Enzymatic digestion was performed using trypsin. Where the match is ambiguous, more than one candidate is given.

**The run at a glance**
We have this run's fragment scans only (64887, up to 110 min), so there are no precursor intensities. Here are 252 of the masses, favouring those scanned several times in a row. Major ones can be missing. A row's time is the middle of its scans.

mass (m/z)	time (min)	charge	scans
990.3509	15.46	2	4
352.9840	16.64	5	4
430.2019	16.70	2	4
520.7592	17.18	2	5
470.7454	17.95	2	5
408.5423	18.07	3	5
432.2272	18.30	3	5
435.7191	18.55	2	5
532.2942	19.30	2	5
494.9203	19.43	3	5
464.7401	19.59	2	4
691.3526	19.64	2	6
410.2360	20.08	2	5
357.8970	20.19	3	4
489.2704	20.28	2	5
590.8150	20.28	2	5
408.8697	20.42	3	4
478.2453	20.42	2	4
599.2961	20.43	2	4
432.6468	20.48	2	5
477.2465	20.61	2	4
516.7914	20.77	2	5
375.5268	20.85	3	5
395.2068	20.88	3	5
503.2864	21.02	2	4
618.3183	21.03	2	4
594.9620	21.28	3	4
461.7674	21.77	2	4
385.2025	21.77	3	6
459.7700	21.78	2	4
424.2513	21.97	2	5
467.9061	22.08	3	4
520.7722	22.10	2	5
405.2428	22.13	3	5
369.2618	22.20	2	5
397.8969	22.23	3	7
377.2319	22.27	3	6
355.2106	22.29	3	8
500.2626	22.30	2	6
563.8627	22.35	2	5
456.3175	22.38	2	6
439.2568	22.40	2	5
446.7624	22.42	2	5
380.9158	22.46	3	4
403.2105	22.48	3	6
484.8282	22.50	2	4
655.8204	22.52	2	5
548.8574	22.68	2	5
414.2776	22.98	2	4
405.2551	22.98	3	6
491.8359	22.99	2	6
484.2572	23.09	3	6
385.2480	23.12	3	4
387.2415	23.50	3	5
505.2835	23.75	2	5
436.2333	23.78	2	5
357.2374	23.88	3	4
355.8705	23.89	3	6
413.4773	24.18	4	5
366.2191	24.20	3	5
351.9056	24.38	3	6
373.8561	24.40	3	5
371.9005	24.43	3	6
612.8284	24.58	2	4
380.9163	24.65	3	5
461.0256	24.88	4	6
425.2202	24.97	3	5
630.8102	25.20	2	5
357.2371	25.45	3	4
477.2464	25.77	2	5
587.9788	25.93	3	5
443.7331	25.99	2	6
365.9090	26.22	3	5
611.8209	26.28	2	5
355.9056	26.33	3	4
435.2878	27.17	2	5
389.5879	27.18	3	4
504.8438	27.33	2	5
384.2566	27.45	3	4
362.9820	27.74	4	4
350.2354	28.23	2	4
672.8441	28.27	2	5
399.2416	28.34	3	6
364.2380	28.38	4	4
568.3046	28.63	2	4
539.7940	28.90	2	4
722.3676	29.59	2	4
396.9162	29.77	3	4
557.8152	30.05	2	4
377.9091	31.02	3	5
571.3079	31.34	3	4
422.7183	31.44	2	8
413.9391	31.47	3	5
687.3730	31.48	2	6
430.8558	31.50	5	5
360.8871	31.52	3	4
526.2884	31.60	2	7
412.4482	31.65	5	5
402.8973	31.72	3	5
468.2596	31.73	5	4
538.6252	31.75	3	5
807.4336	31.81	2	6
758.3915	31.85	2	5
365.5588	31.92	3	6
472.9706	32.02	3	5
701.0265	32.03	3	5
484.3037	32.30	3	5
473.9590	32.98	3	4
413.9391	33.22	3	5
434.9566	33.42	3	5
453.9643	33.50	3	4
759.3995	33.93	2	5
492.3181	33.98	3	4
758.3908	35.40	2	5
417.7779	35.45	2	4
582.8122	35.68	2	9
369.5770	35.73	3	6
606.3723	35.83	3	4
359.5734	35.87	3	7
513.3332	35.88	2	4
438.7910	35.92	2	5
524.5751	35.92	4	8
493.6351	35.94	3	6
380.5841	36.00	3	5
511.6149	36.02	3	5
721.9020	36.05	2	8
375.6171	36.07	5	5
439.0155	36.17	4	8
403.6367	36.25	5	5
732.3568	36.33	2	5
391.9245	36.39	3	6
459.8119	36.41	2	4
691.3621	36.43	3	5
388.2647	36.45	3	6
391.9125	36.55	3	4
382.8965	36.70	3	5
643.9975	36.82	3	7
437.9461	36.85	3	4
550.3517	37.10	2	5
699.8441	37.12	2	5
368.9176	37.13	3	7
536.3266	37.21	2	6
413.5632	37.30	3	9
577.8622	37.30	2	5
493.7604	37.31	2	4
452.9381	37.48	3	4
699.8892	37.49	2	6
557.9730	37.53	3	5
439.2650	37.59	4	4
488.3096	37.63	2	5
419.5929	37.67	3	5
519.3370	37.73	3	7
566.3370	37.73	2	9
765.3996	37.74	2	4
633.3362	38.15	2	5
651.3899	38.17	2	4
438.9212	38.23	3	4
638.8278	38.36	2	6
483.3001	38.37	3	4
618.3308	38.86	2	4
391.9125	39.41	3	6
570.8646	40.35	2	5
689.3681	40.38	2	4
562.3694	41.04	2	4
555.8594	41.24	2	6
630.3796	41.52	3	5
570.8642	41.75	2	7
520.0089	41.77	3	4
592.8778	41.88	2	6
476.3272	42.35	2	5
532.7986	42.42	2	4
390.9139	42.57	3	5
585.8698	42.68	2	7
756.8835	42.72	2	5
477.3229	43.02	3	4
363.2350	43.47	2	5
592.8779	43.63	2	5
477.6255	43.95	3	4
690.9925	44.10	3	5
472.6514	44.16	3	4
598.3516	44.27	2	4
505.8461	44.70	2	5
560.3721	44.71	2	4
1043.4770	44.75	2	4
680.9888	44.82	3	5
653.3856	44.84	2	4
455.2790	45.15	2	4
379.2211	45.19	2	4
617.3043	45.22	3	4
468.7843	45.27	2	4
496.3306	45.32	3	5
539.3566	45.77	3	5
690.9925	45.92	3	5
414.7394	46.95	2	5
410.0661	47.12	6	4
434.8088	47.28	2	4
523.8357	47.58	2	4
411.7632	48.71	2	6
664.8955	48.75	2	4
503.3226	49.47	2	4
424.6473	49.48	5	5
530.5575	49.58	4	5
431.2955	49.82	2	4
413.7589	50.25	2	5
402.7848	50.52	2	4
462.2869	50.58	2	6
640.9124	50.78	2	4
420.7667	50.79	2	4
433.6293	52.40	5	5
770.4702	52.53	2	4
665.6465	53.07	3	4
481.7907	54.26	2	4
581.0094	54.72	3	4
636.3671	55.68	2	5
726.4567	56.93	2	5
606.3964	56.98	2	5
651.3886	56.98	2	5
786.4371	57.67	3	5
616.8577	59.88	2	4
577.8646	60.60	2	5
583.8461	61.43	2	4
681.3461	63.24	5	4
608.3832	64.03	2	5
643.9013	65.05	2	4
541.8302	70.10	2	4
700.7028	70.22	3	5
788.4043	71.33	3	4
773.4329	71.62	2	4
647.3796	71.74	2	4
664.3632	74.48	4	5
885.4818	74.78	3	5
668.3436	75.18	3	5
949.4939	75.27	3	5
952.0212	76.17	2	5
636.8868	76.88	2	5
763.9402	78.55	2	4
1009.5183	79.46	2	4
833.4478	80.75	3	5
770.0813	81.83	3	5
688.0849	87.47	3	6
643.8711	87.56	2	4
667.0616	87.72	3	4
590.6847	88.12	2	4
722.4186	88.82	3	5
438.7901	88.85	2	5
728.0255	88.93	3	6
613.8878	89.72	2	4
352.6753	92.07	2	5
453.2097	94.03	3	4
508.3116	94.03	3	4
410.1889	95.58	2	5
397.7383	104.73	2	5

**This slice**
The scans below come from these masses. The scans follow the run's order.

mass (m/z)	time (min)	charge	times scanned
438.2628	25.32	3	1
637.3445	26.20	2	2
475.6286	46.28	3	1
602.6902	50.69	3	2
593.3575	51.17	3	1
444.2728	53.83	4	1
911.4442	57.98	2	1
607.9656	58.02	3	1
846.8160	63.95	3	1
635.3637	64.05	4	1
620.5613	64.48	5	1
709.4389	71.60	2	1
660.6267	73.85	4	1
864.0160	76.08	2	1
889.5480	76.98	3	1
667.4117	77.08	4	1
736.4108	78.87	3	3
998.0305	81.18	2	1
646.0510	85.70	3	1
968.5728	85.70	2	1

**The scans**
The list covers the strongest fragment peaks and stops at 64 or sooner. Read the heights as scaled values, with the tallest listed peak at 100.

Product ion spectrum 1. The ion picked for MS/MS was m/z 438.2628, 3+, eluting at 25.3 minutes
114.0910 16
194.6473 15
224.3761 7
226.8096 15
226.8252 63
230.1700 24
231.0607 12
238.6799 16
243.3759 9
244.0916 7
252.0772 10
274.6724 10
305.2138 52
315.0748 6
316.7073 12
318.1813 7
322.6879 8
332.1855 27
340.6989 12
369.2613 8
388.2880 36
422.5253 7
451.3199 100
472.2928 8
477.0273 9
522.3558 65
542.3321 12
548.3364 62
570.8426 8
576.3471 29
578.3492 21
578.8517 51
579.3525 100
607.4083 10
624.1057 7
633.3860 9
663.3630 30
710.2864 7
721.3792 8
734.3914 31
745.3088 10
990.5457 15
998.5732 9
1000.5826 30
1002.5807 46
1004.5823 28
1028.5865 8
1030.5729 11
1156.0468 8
Call: no confident match

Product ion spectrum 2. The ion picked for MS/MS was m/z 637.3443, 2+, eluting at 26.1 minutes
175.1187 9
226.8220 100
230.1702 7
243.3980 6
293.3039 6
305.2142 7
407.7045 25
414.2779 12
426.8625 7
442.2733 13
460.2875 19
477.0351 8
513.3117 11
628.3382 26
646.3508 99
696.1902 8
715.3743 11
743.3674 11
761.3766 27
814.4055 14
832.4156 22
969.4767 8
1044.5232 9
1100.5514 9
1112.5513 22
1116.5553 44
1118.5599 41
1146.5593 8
Call: (+304.21)-HAN(+0.98)GEIATR - 0.99
Peak assignments: y1 (175.12); y4 (460.29); y6 (646.35); y7 (761.38); y8 (832.42); b1 (442.27); b2 (513.31); b3 (628.34); b5 (814.41); b5²⁺ (407.70); y7-H2O (743.37); a1 (414.28); whole tag (305.21)

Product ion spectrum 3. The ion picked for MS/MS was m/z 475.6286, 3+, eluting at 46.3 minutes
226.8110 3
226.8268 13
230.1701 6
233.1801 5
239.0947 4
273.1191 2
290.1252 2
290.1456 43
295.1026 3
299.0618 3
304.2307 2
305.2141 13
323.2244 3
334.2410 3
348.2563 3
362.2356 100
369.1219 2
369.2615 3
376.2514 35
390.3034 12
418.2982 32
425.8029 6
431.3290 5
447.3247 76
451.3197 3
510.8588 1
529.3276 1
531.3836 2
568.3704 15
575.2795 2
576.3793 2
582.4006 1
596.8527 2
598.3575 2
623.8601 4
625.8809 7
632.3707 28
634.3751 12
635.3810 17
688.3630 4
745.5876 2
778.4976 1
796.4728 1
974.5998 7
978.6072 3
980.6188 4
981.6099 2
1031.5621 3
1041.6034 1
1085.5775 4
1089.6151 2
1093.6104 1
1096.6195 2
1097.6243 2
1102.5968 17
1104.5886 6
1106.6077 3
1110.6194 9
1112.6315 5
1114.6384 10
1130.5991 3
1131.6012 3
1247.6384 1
Call: (+304.21)-K(+304.21)ILGDDR - 0.75
Peak assignments: y2 (290.15); y5 (575.28); y6 (688.36); b1²⁺ (369.26); b2²⁺ (425.80); b4²⁺ (510.86); b5²⁺ (568.37); b6²⁺ (625.88); y2-NH3 (273.12); whole tag (305.21)

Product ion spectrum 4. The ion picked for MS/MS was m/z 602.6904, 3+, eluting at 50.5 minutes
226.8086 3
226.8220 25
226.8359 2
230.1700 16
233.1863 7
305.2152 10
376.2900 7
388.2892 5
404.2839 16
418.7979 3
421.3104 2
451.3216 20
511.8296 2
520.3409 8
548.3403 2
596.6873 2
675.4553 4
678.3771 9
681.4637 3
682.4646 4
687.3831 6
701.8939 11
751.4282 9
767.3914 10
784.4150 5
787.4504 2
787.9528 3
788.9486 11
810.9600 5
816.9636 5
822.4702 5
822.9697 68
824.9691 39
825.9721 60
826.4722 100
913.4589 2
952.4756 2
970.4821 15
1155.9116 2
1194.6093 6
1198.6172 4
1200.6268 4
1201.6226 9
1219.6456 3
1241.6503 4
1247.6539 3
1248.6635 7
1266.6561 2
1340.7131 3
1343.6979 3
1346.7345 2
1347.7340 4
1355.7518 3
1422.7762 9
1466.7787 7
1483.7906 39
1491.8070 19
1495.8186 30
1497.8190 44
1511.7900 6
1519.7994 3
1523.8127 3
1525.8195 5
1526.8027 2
Call: (+304.21)-VK(+304.21)GEW(+31.99)DK(+304.21) - 0.40
Peak assignments: y1 (451.32); y3 (784.42); y4 (913.46); y5 (970.48); y6²⁺ (701.89); b1 (404.28); b2²⁺ (418.80); b4²⁺ (511.83); b6 (1355.75); b6²⁺ (678.38); y2-H2O (548.34); y3-NH3 (767.39); y5-H2O (952.48); a1 (376.29); parent-H2O³⁺ (596.69); whole tag (305.22)

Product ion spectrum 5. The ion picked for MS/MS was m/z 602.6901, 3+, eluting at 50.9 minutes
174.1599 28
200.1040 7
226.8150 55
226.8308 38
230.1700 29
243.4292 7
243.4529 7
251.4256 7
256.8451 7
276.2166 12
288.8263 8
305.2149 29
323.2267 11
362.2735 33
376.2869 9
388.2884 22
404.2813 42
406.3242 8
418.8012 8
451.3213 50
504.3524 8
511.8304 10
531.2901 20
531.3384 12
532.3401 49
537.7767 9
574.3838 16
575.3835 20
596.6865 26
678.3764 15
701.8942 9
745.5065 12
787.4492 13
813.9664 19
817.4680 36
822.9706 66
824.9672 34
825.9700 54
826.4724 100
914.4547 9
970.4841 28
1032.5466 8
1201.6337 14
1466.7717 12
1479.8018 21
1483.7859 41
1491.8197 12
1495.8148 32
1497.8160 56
Call: (+304.21)-VK(+304.21)GEW(+31.99)DK(+304.21) - 0.85
Peak assignments: y1 (451.32); y5 (970.48); y6²⁺ (701.89); b1 (404.28); b2²⁺ (418.80); b4²⁺ (511.83); b6²⁺ (678.38); a1 (376.29); parent-H2O³⁺ (596.69); whole tag (305.21)

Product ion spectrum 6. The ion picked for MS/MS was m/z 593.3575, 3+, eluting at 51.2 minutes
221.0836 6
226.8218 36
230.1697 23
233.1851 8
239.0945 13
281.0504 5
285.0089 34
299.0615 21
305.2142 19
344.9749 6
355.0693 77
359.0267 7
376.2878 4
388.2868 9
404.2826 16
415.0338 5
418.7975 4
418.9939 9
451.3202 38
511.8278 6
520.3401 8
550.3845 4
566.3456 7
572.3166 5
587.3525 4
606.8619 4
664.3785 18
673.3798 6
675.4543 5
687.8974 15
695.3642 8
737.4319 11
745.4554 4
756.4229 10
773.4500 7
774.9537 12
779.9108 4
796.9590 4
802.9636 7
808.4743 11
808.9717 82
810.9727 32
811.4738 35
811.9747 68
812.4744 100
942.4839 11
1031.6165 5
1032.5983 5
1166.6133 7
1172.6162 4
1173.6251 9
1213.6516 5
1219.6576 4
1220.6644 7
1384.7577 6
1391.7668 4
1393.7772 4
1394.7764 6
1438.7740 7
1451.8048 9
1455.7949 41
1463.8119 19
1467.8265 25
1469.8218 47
Call: (+304.21)-VK(+304.21)GEW(+3.99)DK(+304.21) - 0.40
Peak assignments: y1 (451.32); y2 (566.35); y3 (756.42); y5 (942.48); y6²⁺ (687.90); b1 (404.28); b2²⁺ (418.80); b4²⁺ (511.83); b5²⁺ (606.86); b6²⁺ (664.38); a1 (376.29); parent-H2O³⁺ (587.35); whole tag (305.21)

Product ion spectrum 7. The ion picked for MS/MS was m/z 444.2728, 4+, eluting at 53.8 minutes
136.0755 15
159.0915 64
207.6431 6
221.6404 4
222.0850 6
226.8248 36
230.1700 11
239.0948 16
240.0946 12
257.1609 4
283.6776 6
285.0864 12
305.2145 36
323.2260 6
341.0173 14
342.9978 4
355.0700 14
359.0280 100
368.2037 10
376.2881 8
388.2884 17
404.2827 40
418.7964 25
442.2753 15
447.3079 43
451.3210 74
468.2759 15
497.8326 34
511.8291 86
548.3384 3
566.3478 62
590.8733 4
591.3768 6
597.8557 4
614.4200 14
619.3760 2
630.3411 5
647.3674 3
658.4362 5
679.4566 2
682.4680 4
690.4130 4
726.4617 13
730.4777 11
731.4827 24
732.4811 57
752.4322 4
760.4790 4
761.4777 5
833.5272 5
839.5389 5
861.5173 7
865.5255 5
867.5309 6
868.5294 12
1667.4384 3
Against scan 5, this peptide measures about 31.99 Da lighter. The peaks in common include that scan's b1, b2²⁺, b4²⁺ and y1.
Call: (+304.21)-VK(+304.21)GEWDK(+304.21) - 0.99
Peak assignments: y1 (451.32); y2 (566.35); y2²⁺ (283.68); y3 (752.43); b1 (404.28); b2²⁺ (418.80); b3²⁺ (447.31); b4²⁺ (511.83); y2-H2O (548.34); y3-NH3²⁺ (368.20); a1 (376.29); int(K(+304.21)GE) (619.38); imm. W (159.09); whole tag (305.21)

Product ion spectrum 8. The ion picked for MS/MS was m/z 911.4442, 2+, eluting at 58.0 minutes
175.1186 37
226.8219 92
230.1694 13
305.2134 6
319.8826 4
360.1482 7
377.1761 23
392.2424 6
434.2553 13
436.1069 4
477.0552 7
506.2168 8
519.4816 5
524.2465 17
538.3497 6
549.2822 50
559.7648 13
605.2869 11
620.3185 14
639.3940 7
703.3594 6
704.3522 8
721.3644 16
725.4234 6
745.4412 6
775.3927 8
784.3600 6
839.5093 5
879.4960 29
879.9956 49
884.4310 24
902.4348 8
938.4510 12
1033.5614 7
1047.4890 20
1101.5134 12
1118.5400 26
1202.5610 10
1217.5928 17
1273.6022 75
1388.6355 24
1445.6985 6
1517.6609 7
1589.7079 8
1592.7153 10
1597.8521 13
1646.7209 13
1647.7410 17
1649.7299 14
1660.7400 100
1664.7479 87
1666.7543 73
Call: (+304.21)-EDATYYAVVESDR - 0.99
Peak assignments: y1 (175.12); y3 (377.18); y4 (506.22); y5 (605.29); y6 (704.35); y7 (775.39); y8 (938.45); y9 (1101.51); y10 (1202.56); y11 (1273.60); y12 (1388.64); b1 (434.26); b2 (549.28); b3 (620.32); b4 (721.36); b5 (884.43); b6 (1047.49); b7 (1118.54); b8 (1217.59); b10 (1445.70); b12 (1647.74); y3-NH3 (360.15); b4-H2O (703.36); parent-H2O²⁺ (902.43); whole tag (305.21)

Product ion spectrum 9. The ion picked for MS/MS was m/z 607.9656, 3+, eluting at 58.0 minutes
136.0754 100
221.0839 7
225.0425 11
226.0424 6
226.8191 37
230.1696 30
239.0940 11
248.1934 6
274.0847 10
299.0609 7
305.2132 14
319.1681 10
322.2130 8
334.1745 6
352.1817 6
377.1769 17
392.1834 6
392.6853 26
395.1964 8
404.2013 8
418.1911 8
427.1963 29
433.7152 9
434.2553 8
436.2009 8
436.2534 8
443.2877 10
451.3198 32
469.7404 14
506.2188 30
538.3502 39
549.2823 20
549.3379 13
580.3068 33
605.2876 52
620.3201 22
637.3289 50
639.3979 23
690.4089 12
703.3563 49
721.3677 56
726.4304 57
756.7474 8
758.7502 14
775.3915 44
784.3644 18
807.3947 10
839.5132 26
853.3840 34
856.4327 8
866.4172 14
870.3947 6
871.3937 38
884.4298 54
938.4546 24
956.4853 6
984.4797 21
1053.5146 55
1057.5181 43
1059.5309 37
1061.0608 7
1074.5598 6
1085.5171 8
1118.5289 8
The same neutral mass as scan 8, in a different charge state and at about the same time. The peaks in common include scan 8's b4, b5, b7, y3, y4, y5, y7 and y8.
Call: (+304.21)-EDATYYAVVESDR - 0.99
Peak assignments: y3 (377.18); y4 (506.22); y5 (605.29); y7 (775.39); y8 (938.45); b1 (434.26); b2 (549.28); b3 (620.32); b4 (721.37); b5 (884.43); b7 (1118.53); b4-H2O (703.36); b5-H2O (866.42); a5 (856.43); int(YAV) (334.17); imm. Y (136.08); whole tag (305.21)
Another precursor seems to contribute: (+304.21)-SGMGM(+15.99)SIISTSK(+304.21), charge 3, m/z 608.33; its peaks: y1 (451.32); y2 (538.35); b3 (580.31); b4 (637.33); y3 (639.40); y4 (726.43); b5 (784.36); y5 (839.51); b6 (871.39); b7 (984.48)

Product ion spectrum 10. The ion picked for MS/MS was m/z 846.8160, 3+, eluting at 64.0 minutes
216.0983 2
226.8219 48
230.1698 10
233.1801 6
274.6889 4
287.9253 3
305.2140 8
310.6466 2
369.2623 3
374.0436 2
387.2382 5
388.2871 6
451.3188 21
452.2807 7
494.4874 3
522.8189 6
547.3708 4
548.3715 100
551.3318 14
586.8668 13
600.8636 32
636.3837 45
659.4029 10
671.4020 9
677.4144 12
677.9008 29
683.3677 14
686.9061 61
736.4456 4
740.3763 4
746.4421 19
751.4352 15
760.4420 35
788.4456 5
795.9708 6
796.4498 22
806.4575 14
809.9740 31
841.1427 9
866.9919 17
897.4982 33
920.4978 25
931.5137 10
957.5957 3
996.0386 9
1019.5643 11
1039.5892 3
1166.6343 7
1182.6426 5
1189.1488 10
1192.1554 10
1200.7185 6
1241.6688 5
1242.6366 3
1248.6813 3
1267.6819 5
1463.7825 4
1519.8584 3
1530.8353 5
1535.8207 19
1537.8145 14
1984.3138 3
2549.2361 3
Call: (+304.21)-K(+304.21)GYSGVATFVNEEPK(+304.21) - 0.99
Peak assignments: y1 (451.32); y2 (548.37); y2²⁺ (274.69); y3 (677.41); y4 (806.46); y5 (920.50); y6 (1019.56); y7 (1166.63); y8 (1267.68); b1²⁺ (369.26); b3 (957.60); b4²⁺ (522.82); b5²⁺ (551.33); b6 (1200.72); b6²⁺ (600.86); b7²⁺ (636.38); b8²⁺ (686.91); b9²⁺ (760.44); b10²⁺ (809.97); b11²⁺ (866.99); b12²⁺ (931.51); b13²⁺ (996.04); y3-H2O (659.40); y4-H2O (788.45); b8-H2O²⁺ (677.90); b9-H2O²⁺ (751.44); parent-NH3³⁺ (841.14); whole tag (305.21)

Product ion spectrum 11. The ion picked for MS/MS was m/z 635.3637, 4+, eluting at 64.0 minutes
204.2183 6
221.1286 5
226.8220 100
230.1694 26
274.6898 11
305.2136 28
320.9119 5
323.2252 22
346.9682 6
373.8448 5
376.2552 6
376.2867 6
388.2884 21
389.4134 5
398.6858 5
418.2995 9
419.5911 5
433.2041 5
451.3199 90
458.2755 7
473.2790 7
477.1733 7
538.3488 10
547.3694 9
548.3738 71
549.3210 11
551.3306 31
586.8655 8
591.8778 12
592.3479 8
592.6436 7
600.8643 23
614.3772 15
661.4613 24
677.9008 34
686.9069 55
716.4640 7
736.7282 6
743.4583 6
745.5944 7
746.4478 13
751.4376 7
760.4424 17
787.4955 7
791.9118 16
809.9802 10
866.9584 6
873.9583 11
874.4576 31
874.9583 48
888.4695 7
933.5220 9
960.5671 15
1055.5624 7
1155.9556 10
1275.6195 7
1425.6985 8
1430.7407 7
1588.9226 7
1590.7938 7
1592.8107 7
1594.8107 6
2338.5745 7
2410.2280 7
Same neutral mass as scan 10, at another charge and at about the same time. The peaks in common include that scan's b5²⁺, b6²⁺, b8²⁺, b9²⁺, b10²⁺, y1, y2 and y2²⁺.
Call: (+304.21)-K(+304.21)GYSGVATFVNEEPK(+304.21) - 0.99
Peak assignments: y1 (451.32); y2 (548.37); y2²⁺ (274.69); b5²⁺ (551.33); b6²⁺ (600.86); b8²⁺ (686.91); b9²⁺ (760.44); b10²⁺ (809.98); b6-NH3²⁺ (592.35); b8-H2O²⁺ (677.90); b9-H2O²⁺ (751.44); whole tag (305.21)

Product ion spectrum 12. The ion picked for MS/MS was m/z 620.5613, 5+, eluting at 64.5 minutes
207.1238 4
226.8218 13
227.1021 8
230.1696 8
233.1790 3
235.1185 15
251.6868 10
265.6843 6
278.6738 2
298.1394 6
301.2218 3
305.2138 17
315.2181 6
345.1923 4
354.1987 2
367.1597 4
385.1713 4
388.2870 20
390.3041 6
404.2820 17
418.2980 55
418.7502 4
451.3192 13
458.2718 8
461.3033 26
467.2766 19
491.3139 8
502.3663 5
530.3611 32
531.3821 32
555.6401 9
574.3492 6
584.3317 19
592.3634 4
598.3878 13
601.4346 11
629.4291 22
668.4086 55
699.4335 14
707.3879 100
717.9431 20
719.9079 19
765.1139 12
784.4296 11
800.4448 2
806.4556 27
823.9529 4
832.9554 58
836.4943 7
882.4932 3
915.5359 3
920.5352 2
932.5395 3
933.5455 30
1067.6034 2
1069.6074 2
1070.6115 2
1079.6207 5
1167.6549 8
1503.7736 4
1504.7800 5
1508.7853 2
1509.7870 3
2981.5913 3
Call: (+304.21)-VSTDVPK(+304.21)VPEASLPHPHTFK(+304.21) - 0.99
Peak assignments: y1 (451.32); y2 (598.39); y3 (699.43); y4 (836.49); y4²⁺ (418.75); y5 (933.55); y5²⁺ (467.28); y6 (1070.61); y7 (1167.65); y7²⁺ (584.33); y10²⁺ (719.91); y11²⁺ (784.43); y12²⁺ (832.96); y12³⁺ (555.64); y13²⁺ (882.49); y15³⁺ (765.11); b1 (404.28); b2 (491.31); b3 (592.36); b4 (707.39); b5 (806.46); b7²⁺ (668.41); b8²⁺ (717.94); y5-H2O (915.54); y5-H2O²⁺ (458.27); y12-H2O²⁺ (823.95); b3-H2O (574.35); int(PH-CO) (207.12); int(PE) (227.10); int(PH) (235.12); int(PEA) (298.14); int(PEAS) (385.17); int(PK(+304.21)-CO) (502.37); int(PK(+304.21)) (530.36); int(VPK(+304.21)) (629.43); whole tag (305.21)

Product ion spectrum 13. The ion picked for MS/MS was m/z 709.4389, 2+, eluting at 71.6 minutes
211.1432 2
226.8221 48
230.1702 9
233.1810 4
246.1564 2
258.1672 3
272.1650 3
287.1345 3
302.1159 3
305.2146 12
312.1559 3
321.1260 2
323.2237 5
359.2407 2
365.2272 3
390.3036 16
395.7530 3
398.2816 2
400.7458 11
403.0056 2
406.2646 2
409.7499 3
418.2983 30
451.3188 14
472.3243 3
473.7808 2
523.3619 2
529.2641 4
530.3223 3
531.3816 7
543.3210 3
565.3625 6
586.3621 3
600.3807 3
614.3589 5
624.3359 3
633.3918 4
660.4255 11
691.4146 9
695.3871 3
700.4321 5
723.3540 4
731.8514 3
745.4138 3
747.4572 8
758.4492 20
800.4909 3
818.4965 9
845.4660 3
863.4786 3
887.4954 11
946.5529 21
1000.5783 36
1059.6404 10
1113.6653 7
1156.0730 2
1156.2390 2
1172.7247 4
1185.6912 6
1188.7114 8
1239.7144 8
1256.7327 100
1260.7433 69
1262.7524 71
Call: (+304.21)-IIESAQLIAR - 0.99
Peak assignments: y2 (246.16); y3 (359.24); y4 (472.32); y5 (600.38); y7 (758.45); y8 (887.50); y9 (1000.58); b1 (418.30); b2 (531.38); b3 (660.43); b4 (747.46); b5 (818.50); b6 (946.55); b7 (1059.64); b8 (1172.72); b5-H2O (800.49); a1 (390.30); parent-H2O²⁺ (700.43); int(SAQ) (287.13); whole tag (305.21)

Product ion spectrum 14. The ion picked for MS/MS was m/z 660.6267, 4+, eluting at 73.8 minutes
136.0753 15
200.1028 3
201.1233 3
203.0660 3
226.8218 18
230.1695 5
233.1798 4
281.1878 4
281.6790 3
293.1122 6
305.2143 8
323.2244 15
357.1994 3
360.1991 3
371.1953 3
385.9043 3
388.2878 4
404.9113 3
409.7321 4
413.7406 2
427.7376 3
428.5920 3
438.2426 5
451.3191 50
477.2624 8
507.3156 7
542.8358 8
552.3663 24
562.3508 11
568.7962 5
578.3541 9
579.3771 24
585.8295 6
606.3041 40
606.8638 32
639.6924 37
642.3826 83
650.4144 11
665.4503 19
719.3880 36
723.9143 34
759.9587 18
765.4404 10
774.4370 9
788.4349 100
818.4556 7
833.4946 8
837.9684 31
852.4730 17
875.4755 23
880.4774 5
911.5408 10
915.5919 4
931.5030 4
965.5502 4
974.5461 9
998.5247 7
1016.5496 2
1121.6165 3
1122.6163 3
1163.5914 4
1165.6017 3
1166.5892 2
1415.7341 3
Call: (+304.21)-FK(+304.21)EAAGAYEVLSDAQK(+304.21) - 0.99
Peak assignments: y1 (451.32); y2 (579.38); y3 (650.41); y4 (765.44); y5 (852.47); y6 (965.55); b3²⁺ (507.32); b4²⁺ (542.84); b5²⁺ (578.35); b6²⁺ (606.86); b7²⁺ (642.38); b8²⁺ (723.91); b9²⁺ (788.43); b10²⁺ (837.97); y2-NH3 (562.35); y2-NH3²⁺ (281.68); int(AQ) (200.10); int(LS) (201.12); int(SD) (203.07); int(YE) (293.11); imm. Y (136.08); whole tag (305.21)

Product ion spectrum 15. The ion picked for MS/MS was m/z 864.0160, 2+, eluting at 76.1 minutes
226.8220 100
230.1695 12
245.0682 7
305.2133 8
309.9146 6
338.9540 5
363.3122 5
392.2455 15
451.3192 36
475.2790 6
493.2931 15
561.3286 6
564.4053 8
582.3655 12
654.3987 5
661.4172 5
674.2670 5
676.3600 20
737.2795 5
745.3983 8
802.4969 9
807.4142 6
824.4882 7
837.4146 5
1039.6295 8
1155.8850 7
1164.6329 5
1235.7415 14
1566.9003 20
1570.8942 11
Call: (+304.21)-STPVLTMELK(+304.21) - 0.95
Peak assignments: y1 (451.32); y2 (564.41); y4 (824.49); b1 (392.25); b2 (493.29); b5 (802.50); b2-H2O (475.28); whole tag (305.21)

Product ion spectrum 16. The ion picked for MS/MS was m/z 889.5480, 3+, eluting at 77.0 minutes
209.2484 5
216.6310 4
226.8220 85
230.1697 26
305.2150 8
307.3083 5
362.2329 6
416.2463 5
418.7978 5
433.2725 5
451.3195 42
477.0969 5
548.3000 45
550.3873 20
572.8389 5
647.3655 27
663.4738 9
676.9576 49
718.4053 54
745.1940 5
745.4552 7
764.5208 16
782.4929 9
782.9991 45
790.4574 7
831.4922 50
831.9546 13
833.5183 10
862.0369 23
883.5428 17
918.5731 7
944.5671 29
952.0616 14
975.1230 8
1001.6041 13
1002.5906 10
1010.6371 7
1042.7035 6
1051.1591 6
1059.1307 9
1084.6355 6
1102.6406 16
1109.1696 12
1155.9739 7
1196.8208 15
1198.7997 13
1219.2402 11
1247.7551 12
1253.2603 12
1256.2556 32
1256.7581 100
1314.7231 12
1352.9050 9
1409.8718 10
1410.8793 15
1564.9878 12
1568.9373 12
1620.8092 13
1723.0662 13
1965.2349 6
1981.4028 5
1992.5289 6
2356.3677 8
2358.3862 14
Call: (+304.21)-GADVALIGTPDGVK(+304.21)TIVK(+304.21) - 0.99
Peak assignments: y1 (451.32); y2 (550.39); y3 (663.47); y4 (764.52); y5 (1196.82); y7 (1352.91); y7²⁺ (676.96); y9 (1564.99); y9²⁺ (783.00); y10²⁺ (833.52); y11 (1723.07); y11²⁺ (862.04); y12²⁺ (918.57); y13²⁺ (975.12); y14²⁺ (1010.64); y16³⁺ (745.46); b1 (362.23); b2 (433.27); b3 (548.30); b4 (647.37); b5 (718.41); b6 (831.49); b7 (944.57); b8 (1001.60); b9 (1102.64); b11 (1314.72); b14²⁺ (952.06); b15²⁺ (1002.59); b16²⁺ (1059.13); y15-H2O²⁺ (1051.16); y16-NH3²⁺ (1109.17); b9-H2O (1084.64); parent-H2O³⁺ (883.54); whole tag (305.22)

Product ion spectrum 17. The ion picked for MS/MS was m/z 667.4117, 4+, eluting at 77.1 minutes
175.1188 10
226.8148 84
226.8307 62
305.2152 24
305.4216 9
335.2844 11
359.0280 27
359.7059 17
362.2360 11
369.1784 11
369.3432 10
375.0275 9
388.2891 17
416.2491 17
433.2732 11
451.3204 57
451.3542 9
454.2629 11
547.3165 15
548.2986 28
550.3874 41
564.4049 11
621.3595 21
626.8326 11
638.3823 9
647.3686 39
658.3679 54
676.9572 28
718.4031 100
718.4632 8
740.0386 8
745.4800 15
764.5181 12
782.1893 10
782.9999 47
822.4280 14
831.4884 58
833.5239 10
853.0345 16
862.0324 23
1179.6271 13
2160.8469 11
The same neutral mass as scan 16, in a different charge state and at about the same time. The peaks in common include that scan's b6, y1, y2, y4, y7²⁺, y9²⁺, y10²⁺ and y11²⁺.
Call: (+304.21)-GADVALIGTPDGVK(+304.21)TIVK(+304.21) - 0.99
Peak assignments: y1 (451.32); y2 (550.39); y4 (764.52); y7²⁺ (676.96); y9²⁺ (783.00); y10²⁺ (833.52); y11²⁺ (862.03); b1 (362.24); b2 (433.27); b3 (548.30); b4 (647.37); b5 (718.40); b6 (831.49); y11-H2O²⁺ (853.03); int(PDGV) (369.18); whole tag (305.22)

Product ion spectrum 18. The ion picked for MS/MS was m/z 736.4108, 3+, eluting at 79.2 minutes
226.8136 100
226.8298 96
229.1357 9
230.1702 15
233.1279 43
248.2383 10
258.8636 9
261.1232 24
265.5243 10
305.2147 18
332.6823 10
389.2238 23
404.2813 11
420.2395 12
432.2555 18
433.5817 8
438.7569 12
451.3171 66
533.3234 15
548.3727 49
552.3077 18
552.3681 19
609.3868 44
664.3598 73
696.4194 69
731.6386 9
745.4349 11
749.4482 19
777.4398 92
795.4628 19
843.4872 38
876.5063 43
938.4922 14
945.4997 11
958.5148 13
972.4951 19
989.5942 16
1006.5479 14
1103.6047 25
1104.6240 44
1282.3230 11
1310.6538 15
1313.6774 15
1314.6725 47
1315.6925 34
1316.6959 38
Call: (+304.21)-SNTGLVIDPYFSGTK(+304.21) - 0.99
Peak assignments: y1 (451.32); y2 (552.37); y3 (609.39); y4 (696.42); y5 (843.49); y6 (1006.55); y7 (1103.60); y7²⁺ (552.31); b4 (664.36); b5 (777.44); b6 (876.51); b7 (989.59); b8 (1104.62); y9-NH3 (1314.67); a5 (749.45); int(PY-CO) (233.13); int(PY) (261.12); whole tag (305.21)

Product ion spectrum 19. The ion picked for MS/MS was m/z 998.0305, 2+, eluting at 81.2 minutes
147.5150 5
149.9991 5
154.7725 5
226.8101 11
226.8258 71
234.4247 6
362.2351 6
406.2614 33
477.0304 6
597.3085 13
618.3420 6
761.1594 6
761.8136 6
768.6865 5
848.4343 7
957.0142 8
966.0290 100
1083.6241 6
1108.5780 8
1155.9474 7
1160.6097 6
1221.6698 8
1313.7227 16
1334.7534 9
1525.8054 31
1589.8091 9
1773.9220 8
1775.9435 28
Call: (+304.21)-TPDTELFLLPGM(+15.99)ANR - 0.90
Peak assignments: y14 (1589.81); b1 (406.26); b3 (618.34); b5 (848.43); b7 (1108.58); b8 (1221.67); b9 (1334.75); y6-CH4SO (597.31); y10-CH4SO (1083.62); y12-CH4SO (1313.72); y14-CH4SO (1525.81); parent-CH4SO²⁺ (966.03)

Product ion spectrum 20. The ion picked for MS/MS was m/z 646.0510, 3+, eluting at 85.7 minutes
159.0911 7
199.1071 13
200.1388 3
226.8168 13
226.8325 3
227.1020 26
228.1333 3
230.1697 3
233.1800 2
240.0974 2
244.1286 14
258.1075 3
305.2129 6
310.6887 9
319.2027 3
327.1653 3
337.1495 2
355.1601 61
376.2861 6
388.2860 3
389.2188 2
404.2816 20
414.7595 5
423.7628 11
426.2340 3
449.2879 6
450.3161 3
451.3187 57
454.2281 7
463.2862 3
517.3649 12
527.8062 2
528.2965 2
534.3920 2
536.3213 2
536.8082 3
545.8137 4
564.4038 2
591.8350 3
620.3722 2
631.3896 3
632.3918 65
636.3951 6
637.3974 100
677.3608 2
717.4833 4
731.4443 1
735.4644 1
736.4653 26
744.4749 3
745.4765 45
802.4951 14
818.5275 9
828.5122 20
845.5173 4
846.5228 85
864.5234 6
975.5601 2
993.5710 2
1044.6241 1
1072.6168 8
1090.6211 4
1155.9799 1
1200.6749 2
Call: (+304.21)-VLDLTPEQVWK(+304.21) - 0.99
Peak assignments: y1 (451.32); y2 (637.40); y2²⁺ (319.20); y3 (736.47); y4 (864.52); y5 (993.57); y6 (1090.62); y6²⁺ (545.81); b1 (404.28); b2 (517.36); b3 (632.39); b4 (745.48); b5 (846.52); b7 (1072.62); b8 (1200.67); y2-NH3 (620.37); y2-NH3²⁺ (310.69); y5-H2O (975.56); y6-H2O²⁺ (536.81); b5-H2O (828.51); a1 (376.29); a4 (717.48); a5 (818.53); a7 (1044.62); int(TP) (199.11); int(QV-CO) (200.14); int(PE) (227.10); int(QV) (228.13); int(EQ-H2O) (240.10); int(EQ) (258.11); int(PEQ-H2O) (337.15); int(PEQ) (355.16); int(PEQV) (454.23); imm. W (159.09); whole tag (305.21)

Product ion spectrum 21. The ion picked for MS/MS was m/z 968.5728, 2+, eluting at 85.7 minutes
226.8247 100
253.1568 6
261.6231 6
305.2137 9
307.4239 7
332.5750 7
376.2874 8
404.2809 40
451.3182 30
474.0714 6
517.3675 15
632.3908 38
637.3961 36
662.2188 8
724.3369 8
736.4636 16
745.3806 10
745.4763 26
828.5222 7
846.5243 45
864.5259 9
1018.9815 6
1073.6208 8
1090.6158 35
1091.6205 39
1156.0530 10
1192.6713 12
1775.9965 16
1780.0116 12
Same neutral mass as scan 20, at another charge and at about the same time. The peaks in common include scan 20's b3, b4, b5, y1, y2, y3, y4 and y6.
Call: (+304.21)-VLDLTPEQVWK(+304.21) - 0.99
Peak assignments: y1 (451.32); y2 (637.40); y3 (736.46); y4 (864.53); y6 (1090.62); b1 (404.28); b2 (517.37); b3 (632.39); b4 (745.48); b5 (846.52); a1 (376.29); whole tag (305.21); y6+i (1091.62)

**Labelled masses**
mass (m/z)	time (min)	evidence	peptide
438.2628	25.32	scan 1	not assigned
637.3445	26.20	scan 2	(+304.21)-HAN(+0.98)GEIATR
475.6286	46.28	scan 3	(+304.21)-K(+304.21)ILGDDR (uncertain)
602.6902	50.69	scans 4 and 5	(+304.21)-VK(+304.21)GEW(+31.99)DK(+304.21)
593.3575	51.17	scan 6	(+304.21)-VK(+304.21)GEW(+3.99)DK(+304.21) (only a guess)
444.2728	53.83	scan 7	(+304.21)-VK(+304.21)GEWDK(+304.21)
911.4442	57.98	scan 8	(+304.21)-EDATYYAVVESDR
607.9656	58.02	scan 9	(+304.21)-EDATYYAVVESDR
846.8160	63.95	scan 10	(+304.21)-K(+304.21)GYSGVATFVNEEPK(+304.21)
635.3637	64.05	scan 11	(+304.21)-K(+304.21)GYSGVATFVNEEPK(+304.21)
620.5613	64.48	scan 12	(+304.21)-VSTDVPK(+304.21)VPEASLPHPHTFK(+304.21)
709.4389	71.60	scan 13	(+304.21)-IIESAQLIAR
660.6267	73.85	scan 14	(+304.21)-FK(+304.21)EAAGAYEVLSDAQK(+304.21)
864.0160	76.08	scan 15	(+304.21)-STPVLTMELK(+304.21)
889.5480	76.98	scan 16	(+304.21)-GADVALIGTPDGVK(+304.21)TIVK(+304.21)
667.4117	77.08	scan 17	(+304.21)-GADVALIGTPDGVK(+304.21)TIVK(+304.21)
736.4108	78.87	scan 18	(+304.21)-SNTGLVIDPYFSGTK(+304.21)
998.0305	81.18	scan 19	(+304.21)-TPDTELFLLPGM(+15.99)ANR
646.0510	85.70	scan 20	(+304.21)-VLDLTPEQVWK(+304.21)
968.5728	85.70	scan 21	(+304.21)-VLDLTPEQVWK(+304.21)